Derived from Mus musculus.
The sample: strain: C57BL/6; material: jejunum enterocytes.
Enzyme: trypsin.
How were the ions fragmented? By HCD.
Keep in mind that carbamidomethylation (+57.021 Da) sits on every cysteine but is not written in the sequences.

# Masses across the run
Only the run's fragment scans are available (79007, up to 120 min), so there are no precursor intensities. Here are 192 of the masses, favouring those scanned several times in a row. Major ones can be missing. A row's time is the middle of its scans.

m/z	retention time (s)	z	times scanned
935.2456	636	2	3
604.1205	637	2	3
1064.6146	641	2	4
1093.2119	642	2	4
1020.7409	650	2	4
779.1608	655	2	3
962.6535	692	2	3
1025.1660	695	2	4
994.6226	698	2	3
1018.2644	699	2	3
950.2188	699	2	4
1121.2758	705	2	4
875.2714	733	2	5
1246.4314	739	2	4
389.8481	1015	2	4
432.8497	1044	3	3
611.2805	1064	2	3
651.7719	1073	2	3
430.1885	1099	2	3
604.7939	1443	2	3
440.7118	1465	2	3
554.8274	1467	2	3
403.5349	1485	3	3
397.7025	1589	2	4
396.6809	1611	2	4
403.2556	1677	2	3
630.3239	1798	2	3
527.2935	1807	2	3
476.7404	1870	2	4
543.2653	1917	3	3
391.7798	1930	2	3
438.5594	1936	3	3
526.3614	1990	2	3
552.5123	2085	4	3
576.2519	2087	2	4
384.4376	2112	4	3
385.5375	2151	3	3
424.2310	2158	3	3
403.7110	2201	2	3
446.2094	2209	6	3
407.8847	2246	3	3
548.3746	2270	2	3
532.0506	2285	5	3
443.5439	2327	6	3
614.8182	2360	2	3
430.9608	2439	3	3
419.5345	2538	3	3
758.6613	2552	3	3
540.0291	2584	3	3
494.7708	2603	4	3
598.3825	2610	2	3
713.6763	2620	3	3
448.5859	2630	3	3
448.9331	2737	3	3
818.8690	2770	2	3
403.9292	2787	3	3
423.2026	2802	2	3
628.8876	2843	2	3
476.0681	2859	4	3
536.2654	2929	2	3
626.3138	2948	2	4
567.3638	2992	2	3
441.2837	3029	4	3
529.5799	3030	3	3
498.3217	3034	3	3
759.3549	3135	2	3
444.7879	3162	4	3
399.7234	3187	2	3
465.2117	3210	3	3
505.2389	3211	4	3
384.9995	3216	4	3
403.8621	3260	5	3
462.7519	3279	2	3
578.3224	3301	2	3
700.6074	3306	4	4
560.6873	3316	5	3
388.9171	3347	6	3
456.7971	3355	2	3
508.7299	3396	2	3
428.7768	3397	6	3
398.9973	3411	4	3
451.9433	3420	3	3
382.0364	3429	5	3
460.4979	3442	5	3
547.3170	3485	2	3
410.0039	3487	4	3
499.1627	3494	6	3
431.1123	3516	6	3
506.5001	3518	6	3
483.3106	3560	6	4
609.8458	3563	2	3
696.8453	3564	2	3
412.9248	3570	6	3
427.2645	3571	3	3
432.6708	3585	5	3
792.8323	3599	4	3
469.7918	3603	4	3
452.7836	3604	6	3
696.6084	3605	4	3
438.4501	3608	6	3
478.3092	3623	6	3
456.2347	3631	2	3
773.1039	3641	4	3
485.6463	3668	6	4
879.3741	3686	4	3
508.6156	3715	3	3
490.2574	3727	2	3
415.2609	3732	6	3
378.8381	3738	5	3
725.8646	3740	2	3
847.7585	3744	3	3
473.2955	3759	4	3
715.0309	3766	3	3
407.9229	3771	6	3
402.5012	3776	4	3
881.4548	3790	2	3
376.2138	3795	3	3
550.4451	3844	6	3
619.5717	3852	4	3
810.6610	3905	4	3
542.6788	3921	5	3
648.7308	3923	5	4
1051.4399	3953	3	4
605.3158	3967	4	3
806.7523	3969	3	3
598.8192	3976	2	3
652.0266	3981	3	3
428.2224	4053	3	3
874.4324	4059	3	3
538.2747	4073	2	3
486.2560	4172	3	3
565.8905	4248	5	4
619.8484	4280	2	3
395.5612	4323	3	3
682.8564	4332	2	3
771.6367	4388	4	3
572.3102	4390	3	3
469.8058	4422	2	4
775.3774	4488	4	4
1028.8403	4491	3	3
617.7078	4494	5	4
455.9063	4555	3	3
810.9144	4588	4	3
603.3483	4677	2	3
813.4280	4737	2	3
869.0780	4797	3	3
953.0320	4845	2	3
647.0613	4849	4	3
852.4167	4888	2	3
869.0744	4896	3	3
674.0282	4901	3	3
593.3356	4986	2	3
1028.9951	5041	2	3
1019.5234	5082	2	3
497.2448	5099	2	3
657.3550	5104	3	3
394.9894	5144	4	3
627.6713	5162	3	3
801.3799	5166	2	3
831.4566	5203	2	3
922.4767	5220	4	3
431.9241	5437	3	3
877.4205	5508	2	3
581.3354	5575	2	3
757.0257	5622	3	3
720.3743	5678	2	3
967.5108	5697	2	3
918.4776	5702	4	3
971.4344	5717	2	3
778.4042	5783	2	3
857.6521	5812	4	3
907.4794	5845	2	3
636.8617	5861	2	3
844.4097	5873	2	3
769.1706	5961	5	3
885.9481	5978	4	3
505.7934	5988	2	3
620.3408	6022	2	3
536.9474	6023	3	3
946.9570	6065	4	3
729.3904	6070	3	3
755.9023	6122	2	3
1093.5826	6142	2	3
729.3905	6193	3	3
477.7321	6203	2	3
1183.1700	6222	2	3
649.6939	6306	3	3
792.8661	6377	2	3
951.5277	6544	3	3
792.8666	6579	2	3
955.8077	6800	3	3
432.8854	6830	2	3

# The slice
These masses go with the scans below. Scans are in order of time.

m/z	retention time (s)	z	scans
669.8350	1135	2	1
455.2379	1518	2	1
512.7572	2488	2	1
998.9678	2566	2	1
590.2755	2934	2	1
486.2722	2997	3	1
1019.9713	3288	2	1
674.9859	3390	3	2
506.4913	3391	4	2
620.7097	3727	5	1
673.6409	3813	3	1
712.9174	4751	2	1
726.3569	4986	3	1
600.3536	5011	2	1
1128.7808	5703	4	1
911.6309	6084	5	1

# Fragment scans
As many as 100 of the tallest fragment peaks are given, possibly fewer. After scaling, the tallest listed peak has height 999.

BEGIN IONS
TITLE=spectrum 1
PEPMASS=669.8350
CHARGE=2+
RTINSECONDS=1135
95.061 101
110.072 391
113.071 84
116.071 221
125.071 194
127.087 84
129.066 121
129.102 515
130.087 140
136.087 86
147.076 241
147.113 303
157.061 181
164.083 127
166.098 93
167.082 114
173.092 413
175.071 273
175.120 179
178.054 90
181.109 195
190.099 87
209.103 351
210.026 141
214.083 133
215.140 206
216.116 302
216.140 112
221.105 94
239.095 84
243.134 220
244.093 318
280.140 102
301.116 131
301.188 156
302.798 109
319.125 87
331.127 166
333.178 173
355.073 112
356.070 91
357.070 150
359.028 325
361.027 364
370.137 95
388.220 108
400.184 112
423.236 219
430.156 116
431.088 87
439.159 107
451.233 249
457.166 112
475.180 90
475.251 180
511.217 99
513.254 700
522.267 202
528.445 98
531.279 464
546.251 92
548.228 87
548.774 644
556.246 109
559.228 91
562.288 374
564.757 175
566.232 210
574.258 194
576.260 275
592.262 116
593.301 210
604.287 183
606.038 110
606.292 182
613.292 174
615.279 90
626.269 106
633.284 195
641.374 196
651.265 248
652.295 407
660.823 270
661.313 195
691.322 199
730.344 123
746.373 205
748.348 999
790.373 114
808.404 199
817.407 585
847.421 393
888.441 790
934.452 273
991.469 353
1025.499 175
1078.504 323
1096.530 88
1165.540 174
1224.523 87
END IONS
Proposed sequence: IEAHAASQPTGEK (almost certain, 99%)
Peak identities: immonium H at 110.07 | y1-H2O at 129.10 | y1-NH3 at 130.09 | y1 at 147.11 | a2 at 215.14 | b2 at 243.13 | int(AHA) at 280.14 | y3 at 333.18 | a4 at 423.24 | b4 at 451.23 | y10++ at 513.25 | b5 at 522.27 | y5 at 531.28 | y11++ at 548.77 | b6 at 593.30 | y12-H2O++ at 604.29 | y12++ at 613.29 | p-H2O++ at 660.82 | p-NH3++ at 661.31 | y7 at 746.37 | b8-H2O at 790.37 | b8 at 808.40 | y8 at 817.41 | y9 at 888.44 | y10 at 1025.50 | y11 at 1096.53

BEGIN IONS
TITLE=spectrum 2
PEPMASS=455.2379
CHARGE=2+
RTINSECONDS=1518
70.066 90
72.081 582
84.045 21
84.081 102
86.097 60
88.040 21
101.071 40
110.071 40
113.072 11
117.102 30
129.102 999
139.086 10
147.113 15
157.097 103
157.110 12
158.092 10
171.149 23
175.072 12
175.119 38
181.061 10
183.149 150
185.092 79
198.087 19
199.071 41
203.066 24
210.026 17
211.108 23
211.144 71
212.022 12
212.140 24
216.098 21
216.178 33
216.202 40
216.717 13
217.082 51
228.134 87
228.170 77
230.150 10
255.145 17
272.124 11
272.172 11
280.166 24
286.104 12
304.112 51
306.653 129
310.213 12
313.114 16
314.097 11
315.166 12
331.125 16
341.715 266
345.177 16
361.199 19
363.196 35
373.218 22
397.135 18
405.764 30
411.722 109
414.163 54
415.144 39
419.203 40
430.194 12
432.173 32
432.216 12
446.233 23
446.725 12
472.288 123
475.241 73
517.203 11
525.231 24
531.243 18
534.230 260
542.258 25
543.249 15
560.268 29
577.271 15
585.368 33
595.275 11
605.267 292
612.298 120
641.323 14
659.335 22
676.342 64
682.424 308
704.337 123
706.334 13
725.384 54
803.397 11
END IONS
Proposed sequence: SPLHNWR (almost certain, 99%)
Peak identities: immonium P at 70.07 | immonium L/I at 86.10 | immonium H at 110.07 | a2 at 157.10 | y1-H2O at 157.11 | y1-NH3 at 158.09 | y1 at 175.12 | b2 at 185.09 | b3-H2O at 280.17 | y4++ at 306.65 | y2 at 361.20 | y5++ at 363.20 | y6++ at 411.72 | p-H2O++ at 446.23 | p-NH3++ at 446.73 | y3 at 475.24 | y4-NH3 at 595.28 | y4 at 612.30 | y5 at 725.38

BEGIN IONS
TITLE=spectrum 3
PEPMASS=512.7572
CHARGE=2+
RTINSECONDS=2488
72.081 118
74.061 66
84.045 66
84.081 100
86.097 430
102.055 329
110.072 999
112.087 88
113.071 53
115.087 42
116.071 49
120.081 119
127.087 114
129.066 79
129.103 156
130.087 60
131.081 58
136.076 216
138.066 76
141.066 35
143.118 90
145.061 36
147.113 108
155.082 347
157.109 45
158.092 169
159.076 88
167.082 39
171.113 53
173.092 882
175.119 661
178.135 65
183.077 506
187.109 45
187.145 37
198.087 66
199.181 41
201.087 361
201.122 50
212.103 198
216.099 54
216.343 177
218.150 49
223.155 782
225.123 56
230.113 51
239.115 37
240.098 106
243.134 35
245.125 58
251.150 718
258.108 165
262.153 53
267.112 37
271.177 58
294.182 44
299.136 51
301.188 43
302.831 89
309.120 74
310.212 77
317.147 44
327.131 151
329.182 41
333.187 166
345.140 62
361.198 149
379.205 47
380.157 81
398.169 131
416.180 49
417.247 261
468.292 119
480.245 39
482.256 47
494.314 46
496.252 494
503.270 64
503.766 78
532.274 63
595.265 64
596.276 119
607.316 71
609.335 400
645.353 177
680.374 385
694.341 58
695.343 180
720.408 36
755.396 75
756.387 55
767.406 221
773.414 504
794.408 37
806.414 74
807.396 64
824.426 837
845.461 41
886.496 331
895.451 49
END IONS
Proposed sequence: EAGTESRFK (highly likely, 95%)
Peak identities: immonium T at 74.06 | immonium E-H2O at 84.05 | immonium K-NH3 at 84.08 | a1 at 102.06 | immonium R-NH3 at 112.09 | immonium F at 120.08 | y1-H2O at 129.10 | y1-NH3 at 130.09 | y1 at 147.11 | a2 at 173.09 | b2-H2O at 183.08 | b2 at 201.09 | a3 at 230.11 | b3-H2O at 240.10 | b3 at 258.11 | y2 at 294.18 | y6 at 767.41 | y7-H2O at 806.41 | y7-NH3 at 807.40 | y7 at 824.43 | y8 at 895.45

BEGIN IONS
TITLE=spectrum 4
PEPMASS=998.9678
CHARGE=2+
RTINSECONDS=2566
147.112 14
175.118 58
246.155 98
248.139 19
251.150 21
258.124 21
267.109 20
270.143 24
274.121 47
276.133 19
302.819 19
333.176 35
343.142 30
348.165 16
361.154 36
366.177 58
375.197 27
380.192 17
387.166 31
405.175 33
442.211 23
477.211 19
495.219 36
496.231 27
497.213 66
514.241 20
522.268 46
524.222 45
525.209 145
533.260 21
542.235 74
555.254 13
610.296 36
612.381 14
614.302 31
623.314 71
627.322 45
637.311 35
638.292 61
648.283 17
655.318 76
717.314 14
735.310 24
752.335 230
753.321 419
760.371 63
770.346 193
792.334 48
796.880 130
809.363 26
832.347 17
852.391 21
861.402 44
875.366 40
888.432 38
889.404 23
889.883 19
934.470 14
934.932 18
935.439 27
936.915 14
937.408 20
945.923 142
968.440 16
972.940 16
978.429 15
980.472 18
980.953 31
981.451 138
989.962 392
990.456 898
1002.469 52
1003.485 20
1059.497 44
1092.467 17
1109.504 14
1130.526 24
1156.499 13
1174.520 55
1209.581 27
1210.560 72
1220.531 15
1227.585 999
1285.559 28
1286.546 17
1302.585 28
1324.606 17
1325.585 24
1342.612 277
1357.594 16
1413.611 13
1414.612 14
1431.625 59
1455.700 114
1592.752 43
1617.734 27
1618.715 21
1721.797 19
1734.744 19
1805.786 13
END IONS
Proposed sequence: QFEHLDPQNQHTFEAR (almost certain, 99%)
Peak identities: y1 at 175.12 | y2 at 246.16 | a2 at 248.14 | int(HL) at 251.15 | b2-H2O at 258.12 | int(EH) at 267.11 | b2 at 276.13 | int(HLD) at 366.18 | y3 at 375.20 | int(EHL) at 380.19 | b3-H2O at 387.17 | b3 at 405.18 | int(EHLD) at 495.22 | a4 at 514.24 | y4 at 522.27 | b4-H2O at 524.22 | b4-NH3 at 525.21 | b4 at 542.24 | b9++ at 555.25 | y10++ at 614.30 | y5 at 623.31 | a5 at 627.32 | b5-H2O at 637.31 | b5-NH3 at 638.29 | b5 at 655.32 | b6-H2O at 752.34 | b6-NH3 at 753.32 | y6 at 760.37 | b6 at 770.35 | y13++ at 796.88 | y14-H2O++ at 852.39 | y14++ at 861.40 | y7 at 888.43 | y15++ at 934.93 | y15++ M+1 at 935.44 | b8-NH3 at 978.43 | p-H2O++ at 989.96 | p-NH3++ at 990.46 | y8 at 1002.47 | b9-NH3 at 1092.47 | b9 at 1109.50 | y9 at 1130.53 | y10-H2O at 1209.58 | y10-NH3 at 1210.56 | b10-NH3 at 1220.53 | y10 at 1227.59 | y11-H2O at 1324.61 | y11-NH3 at 1325.59 | y11 at 1342.61 | b11-NH3 at 1357.59 | y12 at 1455.70 | y13 at 1592.75 | y14 at 1721.80 | b14-NH3 at 1734.74 | b15-NH3 at 1805.79

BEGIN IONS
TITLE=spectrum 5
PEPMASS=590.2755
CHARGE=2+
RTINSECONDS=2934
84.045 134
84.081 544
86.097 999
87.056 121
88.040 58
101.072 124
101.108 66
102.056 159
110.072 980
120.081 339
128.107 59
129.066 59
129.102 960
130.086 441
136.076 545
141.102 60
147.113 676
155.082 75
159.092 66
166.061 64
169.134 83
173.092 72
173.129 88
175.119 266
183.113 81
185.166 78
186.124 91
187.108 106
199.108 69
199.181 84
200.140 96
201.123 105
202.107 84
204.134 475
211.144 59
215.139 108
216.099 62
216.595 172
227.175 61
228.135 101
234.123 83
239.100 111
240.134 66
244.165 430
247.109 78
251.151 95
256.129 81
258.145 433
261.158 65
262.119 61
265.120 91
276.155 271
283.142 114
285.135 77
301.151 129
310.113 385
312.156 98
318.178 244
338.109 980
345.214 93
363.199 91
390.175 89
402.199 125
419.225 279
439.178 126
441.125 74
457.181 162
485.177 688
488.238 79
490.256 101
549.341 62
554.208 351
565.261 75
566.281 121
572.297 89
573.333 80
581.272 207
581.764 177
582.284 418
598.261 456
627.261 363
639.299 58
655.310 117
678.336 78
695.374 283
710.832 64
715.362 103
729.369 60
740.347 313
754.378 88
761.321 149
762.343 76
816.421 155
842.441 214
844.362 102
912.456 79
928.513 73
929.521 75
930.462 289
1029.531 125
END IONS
Proposed sequence: [+27.9949]-GDHFLYTNGK (highly likely, 90%)
Peak identities: immonium K-NH3 at 84.08 | immonium L/I at 86.10 | immonium N at 87.06 | immonium D at 88.04 | immonium K at 101.11 | immonium H at 110.07 | immonium F at 120.08 | y1-H2O at 129.10 | y1-NH3 at 130.09 | immonium Y at 136.08 | y1 at 147.11 | y2-H2O at 186.12 | y2-NH3 at 187.11 | y2 at 204.13 | int(TN) at 216.10 | int(YT-H2O) at 247.11 | int(FL) at 261.16 | int(YT) at 265.12 | int(HF) at 285.14 | y3-NH3 at 301.15 | a3 at 310.11 | y3 at 318.18 | b3 at 338.11 | y4-NH3 at 402.20 | y4 at 419.23 | a4 at 457.18 | b4 at 485.18 | y8++ at 490.26 | y5-NH3 at 565.26 | p-H2O++ at 581.27 | p-NH3++ at 581.76 | y5 at 582.28 | b5 at 598.26 | y6 at 695.37 | b6 at 761.32 | y7 at 842.44 | b7-H2O at 844.36

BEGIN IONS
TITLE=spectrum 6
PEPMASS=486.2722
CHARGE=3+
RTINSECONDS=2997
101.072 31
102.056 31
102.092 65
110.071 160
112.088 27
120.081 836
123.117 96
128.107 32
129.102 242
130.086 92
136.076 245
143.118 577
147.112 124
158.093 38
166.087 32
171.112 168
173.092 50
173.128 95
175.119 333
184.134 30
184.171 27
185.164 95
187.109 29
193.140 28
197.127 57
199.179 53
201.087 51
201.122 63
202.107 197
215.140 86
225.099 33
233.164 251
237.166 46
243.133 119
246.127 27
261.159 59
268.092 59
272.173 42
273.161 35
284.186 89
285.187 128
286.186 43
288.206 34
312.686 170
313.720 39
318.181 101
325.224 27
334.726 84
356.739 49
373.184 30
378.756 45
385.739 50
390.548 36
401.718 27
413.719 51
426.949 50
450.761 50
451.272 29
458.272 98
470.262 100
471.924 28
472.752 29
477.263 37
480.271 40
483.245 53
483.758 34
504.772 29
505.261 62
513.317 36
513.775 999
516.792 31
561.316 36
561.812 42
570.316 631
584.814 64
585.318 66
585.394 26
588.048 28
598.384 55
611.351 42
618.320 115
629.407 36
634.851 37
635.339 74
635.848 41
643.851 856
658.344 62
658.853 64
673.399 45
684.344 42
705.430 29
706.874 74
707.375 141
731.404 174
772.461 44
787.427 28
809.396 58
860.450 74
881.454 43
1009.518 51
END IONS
Proposed sequence: GLFISISDRGHVR (almost certain, 99%)
Peak identities: immonium H at 110.07 | immonium R-NH3 at 112.09 | immonium F at 120.08 | a2 at 143.12 | y1-NH3 at 158.09 | b2 at 171.11 | int(IS-CO) at 173.13 | y1 at 175.12 | int(IS) at 201.12 | int(LF-CO) at 233.16 | int(LF) at 261.16 | y5++ at 312.69 | b3 at 318.18 | y7++ at 413.72 | y8++ at 470.26 | p-H2O+++ at 480.27 | y9-H2O++ at 504.77 | y9-NH3++ at 505.26 | y9++ at 513.78 | y10-H2O++ at 561.32 | y10-H2O++ M+1 at 561.81 | y10++ at 570.32 | y11-H2O++ at 634.85 | y11-NH3++ at 635.34 | y11++ at 643.85 | y7-NH3 at 809.40 | y9-NH3 at 1009.52

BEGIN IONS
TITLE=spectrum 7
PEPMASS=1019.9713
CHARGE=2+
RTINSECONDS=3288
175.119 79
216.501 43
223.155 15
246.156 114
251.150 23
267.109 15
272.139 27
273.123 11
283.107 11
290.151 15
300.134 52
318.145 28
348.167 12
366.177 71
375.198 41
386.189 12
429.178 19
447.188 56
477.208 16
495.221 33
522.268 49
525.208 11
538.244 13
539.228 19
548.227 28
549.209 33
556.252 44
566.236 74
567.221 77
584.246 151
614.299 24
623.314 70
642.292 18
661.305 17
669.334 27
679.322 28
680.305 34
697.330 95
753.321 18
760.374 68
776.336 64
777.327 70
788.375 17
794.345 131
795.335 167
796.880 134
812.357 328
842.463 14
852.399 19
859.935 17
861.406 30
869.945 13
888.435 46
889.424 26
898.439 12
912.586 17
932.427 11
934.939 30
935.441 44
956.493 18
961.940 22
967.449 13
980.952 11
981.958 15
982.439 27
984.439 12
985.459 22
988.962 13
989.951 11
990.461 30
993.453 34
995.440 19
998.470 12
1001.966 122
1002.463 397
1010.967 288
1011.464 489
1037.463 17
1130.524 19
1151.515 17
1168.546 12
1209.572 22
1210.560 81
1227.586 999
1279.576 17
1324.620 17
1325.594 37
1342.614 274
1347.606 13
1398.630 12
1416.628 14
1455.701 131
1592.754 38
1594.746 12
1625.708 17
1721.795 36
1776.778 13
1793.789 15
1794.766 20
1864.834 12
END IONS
Compared with scan 4, the neutral mass is about 42.01 Da heavier. Recurring here: that scan's y10++, y11, y12, y13, y13++, y14, y14++ and y15++. Moved by the same mass: scan 4's b2 to 318.15, b3 to 447.19, b4 to 584.25, b5 to 697.33, b6 to 812.36.
Proposed sequence: [+42.0106]-QFEHLDPQNQHTFEAR (about even, 60%)
Peak identities: y1 at 175.12 | int(HL-CO) at 223.16 | y2 at 246.16 | int(HL) at 251.15 | int(EH) at 267.11 | a2 at 290.15 | b2-H2O at 300.13 | b2 at 318.15 | int(HLD) at 366.18 | y3 at 375.20 | b3-H2O at 429.18 | b3 at 447.19 | int(EHLD) at 495.22 | y4 at 522.27 | a4 at 556.25 | b4-H2O at 566.24 | b4-NH3 at 567.22 | b4 at 584.25 | y10++ at 614.30 | y5 at 623.31 | a5 at 669.33 | b5-H2O at 679.32 | b5-NH3 at 680.31 | b5 at 697.33 | y6 at 760.37 | y13-NH3++ at 788.38 | b6-H2O at 794.35 | b6-NH3 at 795.34 | y13++ at 796.88 | b6 at 812.36 | y14-H2O++ at 852.40 | y14++ at 861.41 | y7 at 888.44 | y15++ at 934.94 | y15++ M+1 at 935.44 | y8-NH3 at 985.46 | p-H2O++ at 1010.97 | p-NH3++ at 1011.46 | b8 at 1037.46 | y9 at 1130.52 | b9 at 1151.52 | y10-H2O at 1209.57 | y10-NH3 at 1210.56 | y10 at 1227.59 | b10 at 1279.58 | y11-NH3 at 1325.59 | y11 at 1342.61 | b11-H2O at 1398.63 | b11 at 1416.63 | y12 at 1455.70 | y13 at 1592.75 | y14 at 1721.80 | b14-NH3 at 1776.78 | b14 at 1793.79 | b15 at 1864.83

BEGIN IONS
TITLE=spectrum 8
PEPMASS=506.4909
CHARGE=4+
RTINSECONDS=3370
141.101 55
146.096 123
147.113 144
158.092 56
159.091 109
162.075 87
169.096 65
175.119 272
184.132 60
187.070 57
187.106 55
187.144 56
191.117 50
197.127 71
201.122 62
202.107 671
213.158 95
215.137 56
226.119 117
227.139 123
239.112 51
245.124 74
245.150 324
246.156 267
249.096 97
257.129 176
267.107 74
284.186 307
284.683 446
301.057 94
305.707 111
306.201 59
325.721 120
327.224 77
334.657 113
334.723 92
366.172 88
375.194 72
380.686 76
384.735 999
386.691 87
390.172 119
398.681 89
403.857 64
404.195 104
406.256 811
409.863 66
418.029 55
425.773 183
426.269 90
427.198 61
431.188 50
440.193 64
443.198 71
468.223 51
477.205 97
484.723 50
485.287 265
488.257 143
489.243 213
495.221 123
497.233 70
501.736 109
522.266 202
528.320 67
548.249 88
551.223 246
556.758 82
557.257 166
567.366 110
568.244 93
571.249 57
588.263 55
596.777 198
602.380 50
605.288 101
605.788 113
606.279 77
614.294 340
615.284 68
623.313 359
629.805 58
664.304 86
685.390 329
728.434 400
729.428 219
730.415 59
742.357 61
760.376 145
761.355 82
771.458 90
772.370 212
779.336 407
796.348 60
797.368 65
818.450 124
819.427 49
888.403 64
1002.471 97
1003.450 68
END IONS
Compared with scan 4, the neutral mass is about 26.01 Da heavier. Recurring here: that scan's y1, y2, y3, y4, y5, y6, y8 and y10++. Shifted by that mass: scan 4's b3 to 431.19, b4 to 568.24, b6 to 796.35.
Proposed sequence: [+26.0157]-QFEHLDPQNQHTFEAR (more likely than not, 75%)
Peak identities: y1-NH3 at 158.09 | y1 at 175.12 | y2 at 246.16 | int(HLD) at 366.17 | y3 at 375.19 | y6++ at 380.69 | b6-NH3++ at 390.17 | b6++ at 398.68 | y10+++ at 409.86 | b3 at 431.19 | y8++ at 501.74 | y4 at 522.27 | b4-NH3 at 551.22 | y9-H2O++ at 556.76 | y9-NH3++ at 557.26 | b4 at 568.24 | y10-H2O++ at 605.29 | y10-NH3++ at 605.79 | y5-NH3 at 606.28 | y10++ at 614.29 | y5 at 623.31 | b5-NH3 at 664.30 | y6-H2O at 742.36 | y6 at 760.38 | b6-NH3 at 779.34 | b6 at 796.35 | y8 at 1002.47 | b8-H2O at 1003.45

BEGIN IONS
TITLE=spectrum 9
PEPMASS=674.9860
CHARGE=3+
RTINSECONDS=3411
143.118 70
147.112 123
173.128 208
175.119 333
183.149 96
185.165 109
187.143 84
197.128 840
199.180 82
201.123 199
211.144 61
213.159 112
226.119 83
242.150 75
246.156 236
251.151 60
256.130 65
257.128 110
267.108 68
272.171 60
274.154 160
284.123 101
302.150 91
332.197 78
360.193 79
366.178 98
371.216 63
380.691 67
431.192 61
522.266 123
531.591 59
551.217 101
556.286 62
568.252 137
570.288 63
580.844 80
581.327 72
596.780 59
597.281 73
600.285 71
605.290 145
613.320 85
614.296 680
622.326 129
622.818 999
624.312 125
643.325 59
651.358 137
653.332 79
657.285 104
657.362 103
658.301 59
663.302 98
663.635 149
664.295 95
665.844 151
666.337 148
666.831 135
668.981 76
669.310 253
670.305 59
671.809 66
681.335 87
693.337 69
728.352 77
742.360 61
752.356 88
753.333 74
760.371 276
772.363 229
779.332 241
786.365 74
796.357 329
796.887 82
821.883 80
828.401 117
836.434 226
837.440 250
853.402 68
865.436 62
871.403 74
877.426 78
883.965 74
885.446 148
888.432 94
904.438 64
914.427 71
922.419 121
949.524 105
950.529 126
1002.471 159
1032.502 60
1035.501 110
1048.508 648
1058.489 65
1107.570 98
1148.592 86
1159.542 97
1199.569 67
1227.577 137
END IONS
Compared with scan 4, this peptide measures about 26.02 Da heavier. Shared peaks include scan 4's y2, y4, y6, y7, y8, y10, y10++ and y13++. Moved by the same mass: scan 4's b2 to 302.15, b3 to 431.19, b4 to 568.25, b5 to 681.34, b6 to 796.36.
Proposed sequence: [+26.0157]-QFEHLDPQNQHTFEAR (highly likely, 85%)
Peak identities: y1 at 175.12 | y2 at 246.16 | a2 at 274.15 | b2 at 302.15 | int(HLD) at 366.18 | y6++ at 380.69 | b3 at 431.19 | y4 at 522.27 | y13+++ at 531.59 | b4 at 568.25 | y10-H2O++ at 605.29 | y10++ at 614.30 | y11-NH3++ at 663.30 | p-H2O+++ at 668.98 | p-NH3+++ at 669.31 | y11++ at 671.81 | b5 at 681.34 | y12++ at 728.35 | y6-H2O at 742.36 | y6 at 760.37 | b6-NH3 at 779.33 | b6 at 796.36 | y13++ at 796.89 | y7-NH3 at 871.40 | y7 at 888.43 | y8 at 1002.47 | y10 at 1227.58

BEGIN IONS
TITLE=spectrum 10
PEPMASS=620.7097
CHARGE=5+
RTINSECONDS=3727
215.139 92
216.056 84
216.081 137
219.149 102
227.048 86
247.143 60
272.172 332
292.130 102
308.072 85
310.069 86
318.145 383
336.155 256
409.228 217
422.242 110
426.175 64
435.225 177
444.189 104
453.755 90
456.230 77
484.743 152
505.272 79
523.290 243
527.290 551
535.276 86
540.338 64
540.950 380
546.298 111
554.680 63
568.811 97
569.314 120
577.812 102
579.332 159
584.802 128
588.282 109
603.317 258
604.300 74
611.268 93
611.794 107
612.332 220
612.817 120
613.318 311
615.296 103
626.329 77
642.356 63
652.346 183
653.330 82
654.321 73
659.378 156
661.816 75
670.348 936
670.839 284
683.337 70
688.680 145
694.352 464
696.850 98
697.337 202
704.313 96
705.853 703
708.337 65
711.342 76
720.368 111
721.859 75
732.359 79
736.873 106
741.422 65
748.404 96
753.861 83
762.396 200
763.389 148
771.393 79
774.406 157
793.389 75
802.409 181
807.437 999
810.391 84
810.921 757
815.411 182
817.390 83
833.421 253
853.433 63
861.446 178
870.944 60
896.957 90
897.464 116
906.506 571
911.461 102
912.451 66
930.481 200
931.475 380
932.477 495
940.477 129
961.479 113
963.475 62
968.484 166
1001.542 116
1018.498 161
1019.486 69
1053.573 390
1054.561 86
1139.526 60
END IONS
Proposed sequence: QLGNNVNVEVDAAPGLNLGEIM[+15.9949]NEMRQR selected as M+2 (less likely, 25%); alternatively QLGNNVNVEVDAAPGLNLGEIMNEM[+15.9949]RQR selected as M+2 (less likely, 10%)
Peak identities (best match): y9++ at 611.79 | b6 at 626.33 | y11++ at 696.85 | y12++ at 753.86 | y13++ at 810.39 | y6-H2O at 815.41 | y6 at 833.42 | b9 at 968.48

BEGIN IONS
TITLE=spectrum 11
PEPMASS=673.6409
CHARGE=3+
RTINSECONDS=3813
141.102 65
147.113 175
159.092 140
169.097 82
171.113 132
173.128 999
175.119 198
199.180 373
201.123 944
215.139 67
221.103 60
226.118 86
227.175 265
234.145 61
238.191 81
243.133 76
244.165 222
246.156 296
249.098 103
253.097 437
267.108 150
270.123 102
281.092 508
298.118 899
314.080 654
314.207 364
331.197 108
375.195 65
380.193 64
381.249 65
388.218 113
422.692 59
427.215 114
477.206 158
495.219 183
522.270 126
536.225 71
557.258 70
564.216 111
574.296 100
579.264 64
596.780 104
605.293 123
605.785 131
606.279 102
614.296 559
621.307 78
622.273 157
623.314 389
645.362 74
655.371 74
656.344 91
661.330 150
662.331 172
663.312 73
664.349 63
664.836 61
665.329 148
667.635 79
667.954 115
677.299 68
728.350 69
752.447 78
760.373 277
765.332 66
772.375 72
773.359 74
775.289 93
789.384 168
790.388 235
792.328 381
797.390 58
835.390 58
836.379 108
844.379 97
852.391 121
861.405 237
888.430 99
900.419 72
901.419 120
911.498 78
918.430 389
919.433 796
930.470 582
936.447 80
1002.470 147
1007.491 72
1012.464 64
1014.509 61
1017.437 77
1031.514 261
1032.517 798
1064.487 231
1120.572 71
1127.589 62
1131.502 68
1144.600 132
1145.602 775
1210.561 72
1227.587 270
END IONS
Proposed sequence: unidentified

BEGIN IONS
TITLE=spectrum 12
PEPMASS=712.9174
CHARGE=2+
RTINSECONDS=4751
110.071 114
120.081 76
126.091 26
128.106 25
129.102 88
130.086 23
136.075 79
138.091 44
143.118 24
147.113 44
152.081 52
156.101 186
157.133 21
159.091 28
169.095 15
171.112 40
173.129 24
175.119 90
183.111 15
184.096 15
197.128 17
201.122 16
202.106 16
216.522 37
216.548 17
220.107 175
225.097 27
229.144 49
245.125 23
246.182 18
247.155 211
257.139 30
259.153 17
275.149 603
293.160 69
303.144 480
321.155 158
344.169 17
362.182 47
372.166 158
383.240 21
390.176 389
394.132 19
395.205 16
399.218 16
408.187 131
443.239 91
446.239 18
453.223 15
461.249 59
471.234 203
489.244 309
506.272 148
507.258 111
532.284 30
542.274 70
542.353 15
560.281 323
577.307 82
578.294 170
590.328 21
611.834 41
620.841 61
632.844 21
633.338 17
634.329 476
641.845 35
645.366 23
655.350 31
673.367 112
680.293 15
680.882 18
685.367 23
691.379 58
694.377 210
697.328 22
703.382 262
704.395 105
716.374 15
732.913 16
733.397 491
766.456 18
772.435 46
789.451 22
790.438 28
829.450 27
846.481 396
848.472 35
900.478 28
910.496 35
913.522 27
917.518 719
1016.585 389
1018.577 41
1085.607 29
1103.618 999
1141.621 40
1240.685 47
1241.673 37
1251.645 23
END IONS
Proposed sequence: K[+42.0106]LDLFANVVHVK (less likely, 35%)
Peak identities: immonium H at 110.07 | immonium F at 120.08 | immonium K(ac)-NH3 at 126.09 | y1-H2O at 129.10 | y1-NH3 at 130.09 | a1 at 143.12 | y1 at 147.11 | y2 at 246.18 | y3 at 383.24 | b10++ at 590.33 | p-NH3++ at 704.40 | y7 at 766.46 | y8 at 913.52

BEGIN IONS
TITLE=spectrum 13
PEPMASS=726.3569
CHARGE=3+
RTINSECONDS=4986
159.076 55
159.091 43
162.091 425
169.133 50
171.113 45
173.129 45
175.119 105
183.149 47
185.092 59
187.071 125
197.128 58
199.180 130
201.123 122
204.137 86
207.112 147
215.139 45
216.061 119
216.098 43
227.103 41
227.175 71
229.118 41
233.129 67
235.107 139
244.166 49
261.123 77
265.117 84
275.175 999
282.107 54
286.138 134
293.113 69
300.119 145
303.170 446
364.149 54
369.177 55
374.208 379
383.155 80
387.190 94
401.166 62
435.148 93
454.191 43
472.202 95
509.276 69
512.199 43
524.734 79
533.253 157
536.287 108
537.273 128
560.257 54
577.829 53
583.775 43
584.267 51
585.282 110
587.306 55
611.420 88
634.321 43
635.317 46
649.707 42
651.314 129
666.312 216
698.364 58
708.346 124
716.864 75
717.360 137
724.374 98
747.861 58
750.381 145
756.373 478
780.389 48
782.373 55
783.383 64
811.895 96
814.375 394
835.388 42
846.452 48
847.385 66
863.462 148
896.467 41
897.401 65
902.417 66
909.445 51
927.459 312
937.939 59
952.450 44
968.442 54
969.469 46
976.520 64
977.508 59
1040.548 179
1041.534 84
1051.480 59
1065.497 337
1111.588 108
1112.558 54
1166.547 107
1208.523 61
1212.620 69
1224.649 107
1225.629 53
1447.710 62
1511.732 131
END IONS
Proposed sequence: [+26.0157]-LYAYEPSDTALLYDNM[+15.9949]KK (highly likely, 85%)
Peak identities: a2 at 275.18 | int(PSD-H2O) at 282.11 | int(PSD) at 300.12 | b2 at 303.17 | int(AYE) at 364.15 | b3 at 374.21 | int(PSDT) at 401.17 | int(PSDTA) at 472.20 | a4 at 509.28 | y4 at 536.29 | b4 at 537.27 | y5 at 651.31 | b5 at 666.31 | y13-CH4SO++ at 724.37 | y13-NH3++ at 747.86 | y6-CH4SO at 750.38 | y13++ at 756.37 | y14-H2O++ at 811.90 | y6 at 814.38 | y7-CH4SO at 863.46 | y15++ at 902.42 | y7-H2O at 909.45 | y7 at 927.46 | y16++ at 937.94 | y8 at 1040.55 | y9 at 1111.59 | y10 at 1212.62 | y13 at 1511.73

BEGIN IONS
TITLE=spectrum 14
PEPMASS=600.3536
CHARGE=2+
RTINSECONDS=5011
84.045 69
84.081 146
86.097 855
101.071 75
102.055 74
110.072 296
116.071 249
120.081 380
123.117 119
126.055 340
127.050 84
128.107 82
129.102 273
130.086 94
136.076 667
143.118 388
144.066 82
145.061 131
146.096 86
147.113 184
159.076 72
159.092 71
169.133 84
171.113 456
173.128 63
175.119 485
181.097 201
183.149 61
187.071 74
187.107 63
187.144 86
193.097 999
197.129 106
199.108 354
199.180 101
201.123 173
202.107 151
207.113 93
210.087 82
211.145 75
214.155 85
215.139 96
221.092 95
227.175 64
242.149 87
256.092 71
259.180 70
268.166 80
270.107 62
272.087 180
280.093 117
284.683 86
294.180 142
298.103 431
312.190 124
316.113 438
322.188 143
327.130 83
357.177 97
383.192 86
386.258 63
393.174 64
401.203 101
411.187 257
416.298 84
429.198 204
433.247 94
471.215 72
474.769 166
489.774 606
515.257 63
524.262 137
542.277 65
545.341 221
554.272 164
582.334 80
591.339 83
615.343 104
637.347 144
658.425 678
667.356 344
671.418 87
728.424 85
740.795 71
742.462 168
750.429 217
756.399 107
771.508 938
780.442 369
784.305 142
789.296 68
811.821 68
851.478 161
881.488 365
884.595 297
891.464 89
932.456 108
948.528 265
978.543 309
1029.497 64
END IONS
Proposed sequence: not identified

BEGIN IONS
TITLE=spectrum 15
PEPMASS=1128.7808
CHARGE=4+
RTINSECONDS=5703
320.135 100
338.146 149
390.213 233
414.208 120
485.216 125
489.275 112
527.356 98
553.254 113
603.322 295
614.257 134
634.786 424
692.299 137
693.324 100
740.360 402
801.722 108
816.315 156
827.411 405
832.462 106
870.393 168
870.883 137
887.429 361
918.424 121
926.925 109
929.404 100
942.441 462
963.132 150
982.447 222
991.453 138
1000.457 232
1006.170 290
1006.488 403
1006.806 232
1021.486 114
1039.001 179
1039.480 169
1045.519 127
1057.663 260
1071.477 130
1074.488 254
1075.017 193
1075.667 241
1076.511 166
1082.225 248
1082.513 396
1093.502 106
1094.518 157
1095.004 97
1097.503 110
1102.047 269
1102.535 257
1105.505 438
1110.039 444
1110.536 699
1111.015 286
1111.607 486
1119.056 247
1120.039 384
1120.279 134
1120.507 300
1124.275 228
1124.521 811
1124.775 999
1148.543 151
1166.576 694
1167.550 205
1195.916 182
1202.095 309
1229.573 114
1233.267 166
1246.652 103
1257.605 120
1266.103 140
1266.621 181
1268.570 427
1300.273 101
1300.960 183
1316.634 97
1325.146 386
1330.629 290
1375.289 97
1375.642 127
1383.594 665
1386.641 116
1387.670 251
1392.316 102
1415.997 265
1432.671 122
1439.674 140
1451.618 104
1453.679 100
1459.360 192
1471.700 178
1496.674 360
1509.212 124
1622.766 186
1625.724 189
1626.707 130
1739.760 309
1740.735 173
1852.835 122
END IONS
Proposed sequence: HEAFESDLAAHQDRVEQIAAIAQELNELDYYDSHNVNTR (almost certain, 99%)
Peak identities: b3-H2O at 320.14 | b3 at 338.15 | y3 at 390.21 | y7++ at 414.21 | b4 at 485.22 | y4 at 489.28 | y9++ at 553.25 | y5 at 603.32 | b5 at 614.26 | y10++ at 634.79 | y11++ at 692.30 | b20+++ at 740.36 | b22+++ at 801.72 | b7 at 816.32 | y7 at 827.41 | y14++ at 870.39 | b24+++ at 887.43 | b16++ at 918.42 | y15++ at 926.93 | b8 at 929.40 | y8 at 942.44 | b26+++ at 963.13 | b17++ at 982.45 | y16++ at 991.45 | b9 at 1000.46 | b27+++ at 1006.17 | b18++ at 1039.00 | b10 at 1071.48 | b19++ at 1074.49 | y38++++ at 1094.52 | y9 at 1105.51 | b20++ at 1110.04 | b20++ M+1 at 1110.54 | p-H2O++++ at 1124.28 | p-NH3++++ at 1124.52 | p-NH3++++ M+1 at 1124.78 | b21++ at 1166.58 | b22++ at 1202.10 | b23-NH3++ at 1257.61 | b23++ at 1266.10 | y22-NH3++ at 1266.62 | y10 at 1268.57 | y34+++ at 1300.27 | b24++ at 1330.63 | y11 at 1383.59 | y36+++ at 1392.32 | y37+++ at 1416.00 | b13 at 1451.62 | y12 at 1496.67 | b29++ at 1622.77 | y13 at 1625.72 | y14 at 1739.76 | y15 at 1852.84

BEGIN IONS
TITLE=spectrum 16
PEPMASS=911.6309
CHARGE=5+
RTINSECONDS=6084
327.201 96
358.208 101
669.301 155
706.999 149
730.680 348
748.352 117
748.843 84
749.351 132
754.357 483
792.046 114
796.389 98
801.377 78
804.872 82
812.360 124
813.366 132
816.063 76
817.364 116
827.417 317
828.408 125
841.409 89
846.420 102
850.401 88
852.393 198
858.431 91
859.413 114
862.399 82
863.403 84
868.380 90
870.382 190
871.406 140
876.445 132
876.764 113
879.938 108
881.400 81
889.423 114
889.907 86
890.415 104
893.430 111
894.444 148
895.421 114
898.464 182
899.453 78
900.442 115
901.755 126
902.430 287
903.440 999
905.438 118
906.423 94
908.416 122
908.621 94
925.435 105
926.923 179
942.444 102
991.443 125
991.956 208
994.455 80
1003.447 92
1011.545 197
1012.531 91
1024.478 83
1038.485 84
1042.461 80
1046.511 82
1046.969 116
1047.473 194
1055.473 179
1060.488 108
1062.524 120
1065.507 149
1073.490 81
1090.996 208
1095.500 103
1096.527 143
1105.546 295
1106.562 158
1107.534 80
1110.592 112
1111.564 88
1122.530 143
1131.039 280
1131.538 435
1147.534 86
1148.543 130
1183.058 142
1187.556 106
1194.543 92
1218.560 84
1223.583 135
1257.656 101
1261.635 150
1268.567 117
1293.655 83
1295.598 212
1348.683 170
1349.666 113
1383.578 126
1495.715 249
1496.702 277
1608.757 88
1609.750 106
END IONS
Proposed sequence: [+42.0106]-HEAFESDLAAHQDRVEQIAAIAQELNELDYYDSHNVNTR (less likely, 25%)
Peak identities: int(AAIA) at 327.20 | b17+++ at 669.30 | b18+++ at 707.00 | b19+++ at 730.68 | y12++ at 748.84 | y12++ M+1 at 749.35 | b20+++ at 754.36 | b21+++ at 792.05 | y13++ at 813.37 | y7 at 827.42 | y22+++ at 850.40 | b23+++ at 858.43 | y14++ at 870.38 | y15++ at 926.92 | y8 at 942.44 | y16++ at 991.44 | b17-H2O++ at 994.46 | b17++ at 1003.45 | b9 at 1042.46 | y17-NH3++ at 1046.97 | y17-NH3++ M+1 at 1047.47 | y17++ at 1055.47 | y18++ at 1091.00 | b19++ at 1095.50 | b20-NH3++ at 1122.53 | b20++ at 1131.04 | b20++ M+1 at 1131.54 | y19++ at 1147.53 | y20++ at 1183.06 | b21++ at 1187.56 | y21++ at 1218.56 | y10 at 1268.57 | y11 at 1383.58 | y12 at 1496.70

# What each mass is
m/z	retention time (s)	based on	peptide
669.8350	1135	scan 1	IEAHAASQPTGEK
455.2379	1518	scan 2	SPLHNWR
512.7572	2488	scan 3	EAGTESRFK
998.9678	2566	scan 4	QFEHLDPQNQHTFEAR
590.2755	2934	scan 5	[+27.9949]-GDHFLYTNGK
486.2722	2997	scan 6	GLFISISDRGHVR
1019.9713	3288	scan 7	[+42.0106]-QFEHLDPQNQHTFEAR (uncertain)
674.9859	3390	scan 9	[+26.0157]-QFEHLDPQNQHTFEAR
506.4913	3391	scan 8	[+26.0157]-QFEHLDPQNQHTFEAR (uncertain)
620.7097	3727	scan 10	QLGNNVNVEVDAAPGLNLGEIM[+15.9949]NEMRQR selected as M+2 (only a guess)
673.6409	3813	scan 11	no label
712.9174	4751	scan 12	K[+42.0106]LDLFANVVHVK (only a guess)
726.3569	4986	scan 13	[+26.0157]-LYAYEPSDTALLYDNM[+15.9949]KK
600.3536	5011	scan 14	no label
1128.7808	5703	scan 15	HEAFESDLAAHQDRVEQIAAIAQELNELDYYDSHNVNTR
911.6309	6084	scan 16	[+42.0106]-HEAFESDLAAHQDRVEQIAAIAQELNELDYYDSHNVNTR (only a guess)